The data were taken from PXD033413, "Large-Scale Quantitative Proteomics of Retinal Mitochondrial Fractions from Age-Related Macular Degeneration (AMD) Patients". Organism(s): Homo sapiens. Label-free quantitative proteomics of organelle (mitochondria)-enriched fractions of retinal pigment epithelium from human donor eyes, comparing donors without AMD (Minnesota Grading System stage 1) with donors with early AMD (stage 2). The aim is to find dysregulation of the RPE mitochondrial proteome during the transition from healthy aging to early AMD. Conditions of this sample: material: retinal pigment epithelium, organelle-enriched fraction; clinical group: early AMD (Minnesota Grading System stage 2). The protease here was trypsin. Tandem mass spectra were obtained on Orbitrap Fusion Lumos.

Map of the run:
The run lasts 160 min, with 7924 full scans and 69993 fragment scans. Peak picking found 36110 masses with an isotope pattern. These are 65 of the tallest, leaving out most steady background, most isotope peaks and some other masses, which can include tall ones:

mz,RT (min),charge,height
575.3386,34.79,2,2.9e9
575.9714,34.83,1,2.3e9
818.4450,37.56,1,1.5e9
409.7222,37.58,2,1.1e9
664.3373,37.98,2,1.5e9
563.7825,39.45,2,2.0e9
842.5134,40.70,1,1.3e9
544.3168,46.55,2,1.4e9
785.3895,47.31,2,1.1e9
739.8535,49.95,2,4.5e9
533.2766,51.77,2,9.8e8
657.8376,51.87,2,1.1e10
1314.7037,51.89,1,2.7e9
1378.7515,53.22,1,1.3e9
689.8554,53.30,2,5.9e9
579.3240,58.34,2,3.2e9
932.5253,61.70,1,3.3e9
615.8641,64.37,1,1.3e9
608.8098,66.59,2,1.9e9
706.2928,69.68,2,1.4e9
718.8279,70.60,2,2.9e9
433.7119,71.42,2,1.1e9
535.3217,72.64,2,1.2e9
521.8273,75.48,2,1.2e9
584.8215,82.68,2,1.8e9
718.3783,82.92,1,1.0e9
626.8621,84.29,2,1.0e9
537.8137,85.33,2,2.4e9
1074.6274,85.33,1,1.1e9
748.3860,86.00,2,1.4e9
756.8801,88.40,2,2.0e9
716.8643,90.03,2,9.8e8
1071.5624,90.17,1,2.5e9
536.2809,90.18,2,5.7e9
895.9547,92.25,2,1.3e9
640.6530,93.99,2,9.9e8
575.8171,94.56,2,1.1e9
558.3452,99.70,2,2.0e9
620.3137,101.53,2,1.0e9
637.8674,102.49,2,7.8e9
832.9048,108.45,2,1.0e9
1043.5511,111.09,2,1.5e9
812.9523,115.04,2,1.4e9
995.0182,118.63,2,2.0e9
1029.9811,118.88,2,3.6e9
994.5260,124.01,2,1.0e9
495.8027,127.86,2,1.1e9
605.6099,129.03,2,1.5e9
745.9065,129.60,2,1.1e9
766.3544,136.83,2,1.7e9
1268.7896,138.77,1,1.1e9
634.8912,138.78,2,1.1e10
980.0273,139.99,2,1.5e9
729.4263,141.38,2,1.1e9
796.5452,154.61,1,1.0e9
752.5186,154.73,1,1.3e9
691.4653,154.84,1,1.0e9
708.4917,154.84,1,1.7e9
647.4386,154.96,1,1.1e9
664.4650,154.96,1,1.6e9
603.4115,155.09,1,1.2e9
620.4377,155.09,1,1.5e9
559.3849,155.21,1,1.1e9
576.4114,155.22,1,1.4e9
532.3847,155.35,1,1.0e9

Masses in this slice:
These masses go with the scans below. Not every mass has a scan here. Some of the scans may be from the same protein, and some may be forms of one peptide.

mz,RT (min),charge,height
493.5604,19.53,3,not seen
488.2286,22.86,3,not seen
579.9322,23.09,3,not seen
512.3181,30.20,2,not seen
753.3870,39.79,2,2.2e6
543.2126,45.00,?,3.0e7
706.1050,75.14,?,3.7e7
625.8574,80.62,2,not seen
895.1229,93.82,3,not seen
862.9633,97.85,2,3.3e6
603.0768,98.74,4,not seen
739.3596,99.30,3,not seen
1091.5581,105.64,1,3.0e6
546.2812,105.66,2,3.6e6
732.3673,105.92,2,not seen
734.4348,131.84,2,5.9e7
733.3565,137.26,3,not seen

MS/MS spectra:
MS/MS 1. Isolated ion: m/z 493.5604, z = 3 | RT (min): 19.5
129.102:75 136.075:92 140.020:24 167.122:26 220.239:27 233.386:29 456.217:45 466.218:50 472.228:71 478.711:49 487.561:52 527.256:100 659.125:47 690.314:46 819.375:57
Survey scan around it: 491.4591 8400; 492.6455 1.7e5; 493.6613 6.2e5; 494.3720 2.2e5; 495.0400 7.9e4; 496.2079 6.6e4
Annotated peaks: b4+ 456.217; b5+ +A 527.256; b6+ +Y 690.314; b8++ +EH 478.711; y1-H2O+ 129.102; prec-CH4SO+++ 472.228; prec-H2O+++ 487.561; Imm-Y 136.075
Sequences that fit:
* SRPDAYEHTQM[+15.9949]K [highly likely, 90%]
Source protein: B-cell receptor-associated protein 29 (BCAP29, Q9UHQ4)

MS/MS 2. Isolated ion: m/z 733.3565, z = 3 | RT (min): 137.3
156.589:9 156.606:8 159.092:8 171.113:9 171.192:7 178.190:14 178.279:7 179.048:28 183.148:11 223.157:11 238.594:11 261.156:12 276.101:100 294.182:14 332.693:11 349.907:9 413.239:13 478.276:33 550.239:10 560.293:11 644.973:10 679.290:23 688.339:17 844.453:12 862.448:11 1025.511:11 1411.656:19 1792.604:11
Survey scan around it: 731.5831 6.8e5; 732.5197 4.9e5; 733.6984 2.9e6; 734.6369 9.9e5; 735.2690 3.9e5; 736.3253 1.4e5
Annotated peaks: y1+ +C[+57.0215] 179.048; y2+ +P 276.101; y6+ 688.339; b5+ 478.276; b8+ +PWT 862.448; b9+ +Y 1025.511; b13+ 1411.656; b8-H2O+ 844.453; a2+ 223.157; int(LG) 171.113; int(PTLT) 413.239; Imm-W 159.092
Sequences that fit:
* HLGGIPWTYAEDAVPTLTPC[+57.0215] [highly likely, 90%]
Source protein: Cytochrome b-c1 complex subunit 1, mitochondrial (UQCRC1, P31930)

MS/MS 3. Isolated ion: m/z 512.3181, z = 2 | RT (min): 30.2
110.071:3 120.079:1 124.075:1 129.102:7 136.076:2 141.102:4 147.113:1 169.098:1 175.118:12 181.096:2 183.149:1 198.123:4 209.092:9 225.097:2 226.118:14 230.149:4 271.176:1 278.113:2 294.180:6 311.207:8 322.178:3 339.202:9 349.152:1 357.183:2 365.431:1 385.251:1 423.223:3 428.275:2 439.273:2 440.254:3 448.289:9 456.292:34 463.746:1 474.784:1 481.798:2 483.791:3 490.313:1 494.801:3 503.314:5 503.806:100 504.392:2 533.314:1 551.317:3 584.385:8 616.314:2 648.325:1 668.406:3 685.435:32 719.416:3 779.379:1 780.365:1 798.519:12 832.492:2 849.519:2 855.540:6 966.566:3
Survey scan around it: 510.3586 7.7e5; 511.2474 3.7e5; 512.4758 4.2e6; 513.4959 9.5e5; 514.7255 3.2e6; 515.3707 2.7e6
Annotated peaks: y1+ +R 175.118; y6+ 685.435; y7+ +L 798.519; y8+ +G 855.540; y8++ 428.275; b2+ +AP 169.098; b3+ +G 226.118; b4+ +L 339.202; b9+ 849.519; y6-NH3+ 668.406; b9-NH3+ 832.492; a2+ 141.102; a3+ 198.123; a4+ 311.207; prec-H2O++ 503.314; prec-NH3++ 503.806
Sequences that fit:
* APGLVIQAVR [about even, 40%]
* something unlisted [about even, 60%]
Source protein: Erlin-2 (ERLIN2, O94905), if the peptide is right

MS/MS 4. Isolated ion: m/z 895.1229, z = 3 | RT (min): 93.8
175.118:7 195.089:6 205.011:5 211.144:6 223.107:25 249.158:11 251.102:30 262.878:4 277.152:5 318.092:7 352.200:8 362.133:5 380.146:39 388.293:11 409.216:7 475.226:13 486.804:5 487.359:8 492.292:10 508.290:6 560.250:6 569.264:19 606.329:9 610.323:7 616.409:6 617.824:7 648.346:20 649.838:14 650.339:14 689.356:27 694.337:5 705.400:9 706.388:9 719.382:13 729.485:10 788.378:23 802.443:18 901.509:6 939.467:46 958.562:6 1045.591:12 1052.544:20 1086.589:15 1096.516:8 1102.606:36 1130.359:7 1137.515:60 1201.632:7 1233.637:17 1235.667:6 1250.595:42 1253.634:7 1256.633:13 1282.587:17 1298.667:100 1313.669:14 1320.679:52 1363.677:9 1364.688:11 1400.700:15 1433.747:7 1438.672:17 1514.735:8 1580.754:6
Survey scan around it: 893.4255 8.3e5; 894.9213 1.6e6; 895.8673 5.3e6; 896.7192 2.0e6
Annotated peaks: y3+ +LKK 388.293; y4+ +V 487.359; y5+ +E 616.409; y6+ +I 729.485; y8+ +ND 958.562; y9+ +S 1045.591; y10+ +G 1102.606; y11+ +M 1233.637; y12+ +S 1320.679; y13+ +I 1433.747; b5+ 492.292; b6+ +N 606.329; b7+ +V 705.400; b11+ 1137.515; b11++ 569.264; b12+ +L 1250.595; b13+ +I 1363.677; b11-H2O++ 560.250; int(DSD) 318.092; b13+ 13C 1364.688
Sequences that fit:
* AAIVHNVDSDDLISMGSNDIEVLKK [almost certain, 99%]
Source protein: E3 ubiquitin-protein ligase RNF13 (RNF13, O43567)
Probable second peptide in the scan: YLNSGGFIGYAPYVNR (2+), giving y1+ 175.118; b2+ 277.152; y5+ 648.346; y6+ 719.382; y8+ 939.467; y9+ 1052.544; y11+ 1256.633; y13+ 1400.700; y14+ 1514.735

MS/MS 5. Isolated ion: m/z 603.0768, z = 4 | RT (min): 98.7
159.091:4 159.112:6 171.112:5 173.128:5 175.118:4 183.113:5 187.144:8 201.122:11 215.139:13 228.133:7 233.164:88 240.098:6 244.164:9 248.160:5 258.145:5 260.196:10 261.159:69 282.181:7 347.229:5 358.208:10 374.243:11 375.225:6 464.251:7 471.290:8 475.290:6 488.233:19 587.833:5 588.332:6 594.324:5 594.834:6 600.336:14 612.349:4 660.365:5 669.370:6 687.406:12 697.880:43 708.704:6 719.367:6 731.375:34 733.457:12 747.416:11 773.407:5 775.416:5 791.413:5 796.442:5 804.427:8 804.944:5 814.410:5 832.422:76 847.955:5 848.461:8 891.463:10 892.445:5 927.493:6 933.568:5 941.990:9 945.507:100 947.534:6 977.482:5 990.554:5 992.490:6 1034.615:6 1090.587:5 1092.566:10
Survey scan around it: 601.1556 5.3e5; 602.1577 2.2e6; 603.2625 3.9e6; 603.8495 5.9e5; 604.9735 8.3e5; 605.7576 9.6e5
Annotated peaks: y2+ +TK 248.160; y3+ +V 347.229; y4+ +Q 475.290; y5+ +H 612.349; y8+ +H[+57.0215]AI 990.554; y10++ +LA 587.833; y11++ +Y 669.370; y12++ +G 697.880; y13++ +V 747.416; y14++ +N 804.427; y15++ +S 847.955; y16++ +S 891.463; y17++ +T 941.990; b2+ +IS 201.122; y11-H2O++ 660.365; b2-H2O+ 183.113; b3-H2O+ 282.181; a2+ 173.128; y10++ 13C 588.332; y15++ 13C 848.461
Sequences that fit:
* ISVAGVTSSNVGYLAH[+57.0215]AIHQVTK [about even, 60%]
* ISVAGVTSSNVGYLAHAIH[+57.0215]QVTK [less likely, 10%]
* something unlisted [less likely, 30%]
Source protein: Aspartate aminotransferase, mitochondrial (GOT2, P00505), if the peptide is right

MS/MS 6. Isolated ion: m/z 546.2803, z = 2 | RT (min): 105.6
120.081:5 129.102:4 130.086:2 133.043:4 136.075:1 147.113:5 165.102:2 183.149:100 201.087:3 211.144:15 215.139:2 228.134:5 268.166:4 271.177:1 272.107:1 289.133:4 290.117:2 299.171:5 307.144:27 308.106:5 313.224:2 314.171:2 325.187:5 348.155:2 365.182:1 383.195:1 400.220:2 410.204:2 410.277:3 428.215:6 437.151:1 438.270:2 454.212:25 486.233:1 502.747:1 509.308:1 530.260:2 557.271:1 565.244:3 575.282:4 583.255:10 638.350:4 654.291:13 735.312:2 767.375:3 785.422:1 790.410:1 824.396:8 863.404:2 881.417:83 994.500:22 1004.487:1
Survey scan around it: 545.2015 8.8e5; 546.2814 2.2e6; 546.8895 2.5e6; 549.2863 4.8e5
Annotated peaks: y1+ +K 147.113; y2+ +C[+57.0215] 307.144; y3+ +F 454.212; y4+ +E 583.255; y5+ +A 654.291; y6+ +L 767.375; y7+ +G 824.396; y8+ +G 881.417; y9+ +I 994.500; b2+ +PI 211.144; b3+ +G 268.166; b4+ +G 325.187; b5+ +L 438.270; b6+ +A 509.308; b7+ +E 638.350; b8+ +F 785.422; y1-H2O+ 129.102; y1-NH3+ 130.086; y2-H2O+ 289.133; y2-NH3+ 290.117; y4-H2O+ 565.244; y8-H2O+ 863.404; a2+ 183.149; a5+ 410.277; int(AE) 201.087; int(IGG) 228.134; int(GGLA) 299.171; int(FC[+57.0215]) 308.106; int(LAE) 314.171; int(AEF) 348.155; int(EFC[+57.0215]) 437.151; Imm-F 120.081; Imm-C(cam) 133.043
Sequences that fit:
* PIGGLAEFC[+57.0215]K [almost certain, 99%]
Source protein: Aspartate aminotransferase, mitochondrial (GOT2, P00505)

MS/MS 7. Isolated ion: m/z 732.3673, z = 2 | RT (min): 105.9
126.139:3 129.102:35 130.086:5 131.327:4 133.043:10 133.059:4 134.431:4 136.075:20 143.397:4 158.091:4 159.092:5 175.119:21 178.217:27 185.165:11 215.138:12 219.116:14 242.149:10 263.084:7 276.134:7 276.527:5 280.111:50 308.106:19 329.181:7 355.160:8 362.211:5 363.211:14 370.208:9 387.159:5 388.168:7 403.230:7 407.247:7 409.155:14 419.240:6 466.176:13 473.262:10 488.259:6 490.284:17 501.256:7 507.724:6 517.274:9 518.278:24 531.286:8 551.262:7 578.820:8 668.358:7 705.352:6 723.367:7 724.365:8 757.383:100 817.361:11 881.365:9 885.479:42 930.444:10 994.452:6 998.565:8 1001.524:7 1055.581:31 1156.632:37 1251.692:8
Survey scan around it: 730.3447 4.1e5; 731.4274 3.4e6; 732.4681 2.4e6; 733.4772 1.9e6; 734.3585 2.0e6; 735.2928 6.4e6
Annotated peaks: y1+ +R 175.119; y3+ +VE 403.230; y4+ +Q 531.286; y6+ +PE 757.383; y7+ +K 885.479; y8+ +L 998.565; y9+ +G 1055.581; y10+ +T 1156.632; y10++ 578.820; b2+ +C[+57.0215]F 308.106; b3+ +T 409.155; b4+ +G 466.176; y1-NH3+ 158.091; a1+ 133.043; a2+ 280.111; prec-H2O++ 723.367; int(PEQ) 355.160
Sequences that fit:
* C[+57.0215]FTGLKPEQVER [almost certain, 99%]
Source protein: Aspartate aminotransferase, mitochondrial (GOT2, P00505)

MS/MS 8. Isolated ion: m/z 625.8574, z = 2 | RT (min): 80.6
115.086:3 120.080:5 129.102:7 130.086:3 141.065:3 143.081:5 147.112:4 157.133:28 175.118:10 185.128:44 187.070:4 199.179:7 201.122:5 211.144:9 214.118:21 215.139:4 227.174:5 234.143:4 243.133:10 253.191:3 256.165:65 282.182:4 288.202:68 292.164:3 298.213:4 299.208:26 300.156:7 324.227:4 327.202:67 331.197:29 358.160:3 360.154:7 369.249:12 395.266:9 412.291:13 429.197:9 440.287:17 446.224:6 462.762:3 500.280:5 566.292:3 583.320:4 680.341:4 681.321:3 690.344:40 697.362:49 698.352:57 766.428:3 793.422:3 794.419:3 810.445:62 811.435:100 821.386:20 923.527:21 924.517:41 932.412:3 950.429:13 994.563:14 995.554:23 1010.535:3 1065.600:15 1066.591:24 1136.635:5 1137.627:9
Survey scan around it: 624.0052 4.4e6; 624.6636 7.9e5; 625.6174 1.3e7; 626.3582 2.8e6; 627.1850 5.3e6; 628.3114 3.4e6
Annotated peaks: y1+ +R 175.118; y2+ +L 288.202; y4+ +PD 500.280; y6+ +N[-17.0265]T 698.352; y7+ +L 811.435; y8+ +I 924.517; y8++ 462.762; y9+ +A 995.554; y10+ +A 1066.591; y11+ +A 1137.627; b2+ +IA 185.128; b3+ +A 256.165; b4+ +A 327.202; b5+ +I 440.287; y5-H2O+ 583.320; y6-H2O+ 680.341; y6-NH3+ 681.321; y7-H2O+ 793.422; a2+ 157.133; a4+ 299.208; a5+ 412.291; int(AA-CO) 115.086; int(AA) 143.081; int(IL-CO) 199.179; int(AAA) 214.118; int(IL) 227.174; int(AIL) 298.213; int(AAIL) 369.249
Sequences that fit:
* IAAAILN[-17.0265]TPDLR [more likely than not, 75%]
* something unlisted [less likely, 25%]
Source protein: Aspartate aminotransferase, mitochondrial (GOT2, P00505), if the peptide is right

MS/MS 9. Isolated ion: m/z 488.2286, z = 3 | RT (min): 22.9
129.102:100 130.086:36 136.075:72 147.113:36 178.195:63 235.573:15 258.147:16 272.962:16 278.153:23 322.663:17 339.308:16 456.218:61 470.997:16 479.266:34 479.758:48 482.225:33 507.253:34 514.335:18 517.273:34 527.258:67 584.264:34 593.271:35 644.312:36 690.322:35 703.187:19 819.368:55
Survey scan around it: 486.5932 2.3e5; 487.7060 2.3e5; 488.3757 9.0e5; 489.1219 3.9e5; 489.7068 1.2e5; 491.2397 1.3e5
Against scan 1, the neutral mass is about 16.00 Da lighter. Recurring here: that scan's b4+, b5+ and b6+.
Annotated peaks: y1+ +K 147.113; y2+ +M 278.153; y4+ +TQ 507.253; y5+ +H 644.312; y5++ 322.663; b4+ 456.218; b5+ +A 527.258; b6+ +Y 690.322; b7+ +E 819.368; b10++ +HTQ 593.271; y1-H2O+ 129.102; y1-NH3+ 130.086; b10-H2O++ 584.264; prec-H2O+++ 482.225; Imm-Y 136.075
Sequences that fit:
* SRPDAYEHTQMK [almost certain, 99%]
Source protein: B-cell receptor-associated protein 29 (BCAP29, Q9UHQ4)

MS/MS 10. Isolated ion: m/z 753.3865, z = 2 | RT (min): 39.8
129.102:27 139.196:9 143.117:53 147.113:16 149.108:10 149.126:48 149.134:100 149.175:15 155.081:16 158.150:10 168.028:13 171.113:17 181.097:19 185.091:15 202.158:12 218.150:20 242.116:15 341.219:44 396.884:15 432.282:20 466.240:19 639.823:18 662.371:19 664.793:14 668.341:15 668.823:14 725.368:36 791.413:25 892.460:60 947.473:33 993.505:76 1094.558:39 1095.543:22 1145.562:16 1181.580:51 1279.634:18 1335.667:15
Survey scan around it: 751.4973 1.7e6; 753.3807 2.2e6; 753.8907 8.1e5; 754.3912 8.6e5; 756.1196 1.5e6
Annotated peaks: y1+ +K 147.113; y2+ +A 218.150; y4+ +TI 432.282; y6+ +TE 662.371; y7+ +E 791.413; y8+ +T 892.460; y9+ +T 993.505; y10+ +T 1094.558; y11+ +S 1181.580; y12++ +P 639.823; y13+ +G 1335.667; y13++ 668.341; b2+ +GI 171.113; y1-H2O+ 129.102; a2+ 143.117; int(GP) 155.081; int(PS) 185.091
Sequences that fit:
* GIGPSTTTETETIAK [almost certain, 99%]
Source protein: Vacuolar protein sorting-associated protein 26A (VPS26A, O75436)

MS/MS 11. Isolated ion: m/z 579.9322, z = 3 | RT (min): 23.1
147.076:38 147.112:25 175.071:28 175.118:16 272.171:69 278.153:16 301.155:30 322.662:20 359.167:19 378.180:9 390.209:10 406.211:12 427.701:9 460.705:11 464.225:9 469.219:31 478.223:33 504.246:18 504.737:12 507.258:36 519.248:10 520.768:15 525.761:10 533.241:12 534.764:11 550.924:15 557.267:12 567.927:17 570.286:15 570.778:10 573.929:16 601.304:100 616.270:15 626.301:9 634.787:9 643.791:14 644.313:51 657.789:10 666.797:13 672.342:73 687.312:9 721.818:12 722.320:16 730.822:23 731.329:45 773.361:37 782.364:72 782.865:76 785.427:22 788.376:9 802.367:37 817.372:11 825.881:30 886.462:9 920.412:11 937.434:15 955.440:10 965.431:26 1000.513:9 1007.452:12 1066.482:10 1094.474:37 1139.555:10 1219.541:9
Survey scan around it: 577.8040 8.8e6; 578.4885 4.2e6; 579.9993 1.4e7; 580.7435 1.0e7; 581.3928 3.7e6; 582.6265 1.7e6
Relative to scan 9, this peptide measures about 275.11 Da heavier. Shared peaks include scan 9's y1+, y2+, y4+, y5+ and y5++. Moved by the same mass, divided by the ion's charge: scan 9's b4+ to 731.329 (b7+ here), b5+ to 802.367 (b8+ here), b6+ to 965.431 (b9+ here), b7+ to 1094.474 (b10+ here), b10++ to 730.822 (b13++ here).
Annotated peaks: y1+ +K 147.112; y2+ +M 278.153; y3+ +Q 406.211; y4+ +T 507.258; y5+ +H 644.313; y5++ 322.662; y6+ +E 773.361; y8+ +AY 1007.452; y10+ +PD 1219.541; y13++ +TSR 782.364; y14++ +S 825.881; y14+++ 550.924; b2+ +SS 175.071; b5+ +TSR 519.248; b7+ +PD 731.329; b8+ +A 802.367; b9+ +Y 965.431; b10+ +E 1094.474; b11++ +H 616.270; b12++ +T 666.797; b13++ +Q 730.822; y5-H2O+ 626.301; y6-H2O++ 378.180; y14-NH3++ 817.372; b12-H2O++ 657.789; b13-H2O++ 721.818; a2+ 147.076; a9+ 937.434; a10+ 1066.482; prec-H2O+++ 573.929; b13-H2O++ 13C 722.320; y13++ 13C 782.865
Sequences that fit:
* SSTSRPDAYEHTQMK [almost certain, 99%]
Source protein: B-cell receptor-associated protein 29 (BCAP29, Q9UHQ4)
Probable second peptide in the scan: KSNIHC[+57.0215]NTIAPNAGSR (3+), giving y1+ 175.118; y4+ 390.209; y6+ 601.304; y7+ 672.342; y8+ 785.427; b8+ 955.440; y10+ 1000.513; b10+ 1139.555

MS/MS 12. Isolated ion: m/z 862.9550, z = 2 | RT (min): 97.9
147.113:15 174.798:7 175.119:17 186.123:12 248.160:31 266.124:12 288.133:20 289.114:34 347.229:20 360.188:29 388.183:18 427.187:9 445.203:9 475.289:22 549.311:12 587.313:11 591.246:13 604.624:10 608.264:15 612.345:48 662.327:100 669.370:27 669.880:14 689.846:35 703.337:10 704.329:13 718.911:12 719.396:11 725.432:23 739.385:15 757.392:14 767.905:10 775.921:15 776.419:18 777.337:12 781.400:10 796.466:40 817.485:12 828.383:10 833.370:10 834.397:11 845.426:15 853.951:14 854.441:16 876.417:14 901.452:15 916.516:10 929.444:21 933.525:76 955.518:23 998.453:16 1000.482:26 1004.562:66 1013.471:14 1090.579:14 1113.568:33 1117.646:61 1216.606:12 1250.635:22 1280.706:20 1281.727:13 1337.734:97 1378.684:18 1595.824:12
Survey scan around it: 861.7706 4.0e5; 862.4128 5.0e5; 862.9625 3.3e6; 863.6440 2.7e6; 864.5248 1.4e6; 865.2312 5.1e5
Annotated peaks: y1+ +K 147.113; y2+ +T 248.160; y3+ +V 347.229; y4+ +Q 475.289; y5+ +H 612.345; y6+ +I 725.432; y7+ +A 796.466; y8+ +H 933.525; y9+ +A 1004.562; y10+ +L 1117.646; y11+ +Y 1280.706; y12+ +G 1337.734; y12++ 669.370; y13++ +V 718.911; y14++ +N 775.921; b3+ +SSN 289.114; b4+ +V 388.183; b5+ +G 445.203; b6+ +Y 608.264; b9+ +LAH 929.444; b10+ +A 1000.482; b11+ +I 1113.568; b12+ +H 1250.635; b13+ +Q 1378.684; b13++ 689.846; b14++ +V 739.385; b5-H2O+ 427.187; b6-NH3+ 591.246; b7-H2O+ 703.337; b7-NH3+ 704.329; b15-NH3++ 781.400; a4+ 360.188; a9+ 901.452; prec-H2O++ 853.951; prec-NH3++ 854.441; int(HQ) 266.124; y14++ 13C 776.419
Sequences that fit:
* SSNVGYLAHAIHQVTK [almost certain, 99%]
Source protein: Aspartate aminotransferase, mitochondrial (GOT2, P00505)

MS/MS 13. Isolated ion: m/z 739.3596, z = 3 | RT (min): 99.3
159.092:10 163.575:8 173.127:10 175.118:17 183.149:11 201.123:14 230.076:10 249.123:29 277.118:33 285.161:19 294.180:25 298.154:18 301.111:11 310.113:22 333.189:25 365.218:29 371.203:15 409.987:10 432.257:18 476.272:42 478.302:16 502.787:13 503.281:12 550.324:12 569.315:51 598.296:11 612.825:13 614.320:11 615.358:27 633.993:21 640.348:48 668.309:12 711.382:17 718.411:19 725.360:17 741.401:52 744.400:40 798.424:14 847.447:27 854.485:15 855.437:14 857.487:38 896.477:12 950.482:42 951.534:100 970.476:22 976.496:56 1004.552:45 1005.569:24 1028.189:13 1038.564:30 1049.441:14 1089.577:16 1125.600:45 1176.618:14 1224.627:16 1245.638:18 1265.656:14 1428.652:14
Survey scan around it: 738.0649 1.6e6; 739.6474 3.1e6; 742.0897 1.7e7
Annotated peaks: y2+ +FK 294.180; y3+ +A 365.218; y4+ +L 478.302; y5+ +H 615.358; y6+ +E 744.400; y7+ +L 857.487; y8+ +F 1004.552; y8++ 502.787; y10+ +GY 1224.627; y10++ 612.825; y15++ 855.437; y17++ +TE 970.476; b2+ +FE 277.118; b10+ 1049.441; y13-H2O++ 725.360; a2+ 249.123; int(N[+0.9840]GAG) 301.111
Sequences that fit:
* FETEKNN[+0.9840]GAGYFLEHLAFK [more likely than not, 75%]
* FETEKN[+0.9840]NGAGYFLEHLAFK [less likely, 20%]
Source protein: Cytochrome b-c1 complex subunit 1, mitochondrial (UQCRC1, P31930)

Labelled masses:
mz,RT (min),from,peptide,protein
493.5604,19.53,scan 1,SRPDAYEHTQM[+15.9949]K,BCAP29
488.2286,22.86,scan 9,SRPDAYEHTQMK,BCAP29
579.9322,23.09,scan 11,SSTSRPDAYEHTQMK,BCAP29
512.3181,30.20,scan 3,APGLVIQAVR (only a guess),"ERLIN2, if the peptide is right"
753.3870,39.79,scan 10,GIGPSTTTETETIAK,VPS26A
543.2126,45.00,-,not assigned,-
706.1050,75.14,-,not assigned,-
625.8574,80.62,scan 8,IAAAILN[-17.0265]TPDLR (uncertain),"GOT2, if the peptide is right"
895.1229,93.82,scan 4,AAIVHNVDSDDLISMGSNDIEVLKK,RNF13
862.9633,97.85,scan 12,SSNVGYLAHAIHQVTK,GOT2
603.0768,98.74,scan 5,ISVAGVTSSNVGYLAH[+57.0215]AIHQVTK (uncertain),"GOT2, if the peptide is right"
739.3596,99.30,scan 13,FETEKNN[+0.9840]GAGYFLEHLAFK (site uncertain),UQCRC1
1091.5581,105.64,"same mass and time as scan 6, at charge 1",PIGGLAEFC[+57.0215]K,GOT2
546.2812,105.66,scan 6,PIGGLAEFC[+57.0215]K,GOT2
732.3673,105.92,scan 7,C[+57.0215]FTGLKPEQVER,GOT2
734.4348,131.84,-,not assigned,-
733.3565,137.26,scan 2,HLGGIPWTYAEDAVPTLTPC[+57.0215],UQCRC1

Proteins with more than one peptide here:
- Scans 1, 9 and 11: 2 peptides of B-cell receptor-associated protein 29 (BCAP29, Q9UHQ4). These scans cover residues 82-96 of its 241 residues.
- Scans 2 and 13: 2 peptides of Cytochrome b-c1 complex subunit 1, mitochondrial (UQCRC1, P31930). These scans cover residues 81-99 and 249-268 of its 480 residues.
- Scans 6, 7 and 12: 3 peptides of Aspartate aminotransferase, mitochondrial (GOT2, P00505). These scans cover residues 98-107, 382-393 and 415-430 of its 430 residues. Scans 5 and 8 may belong here too.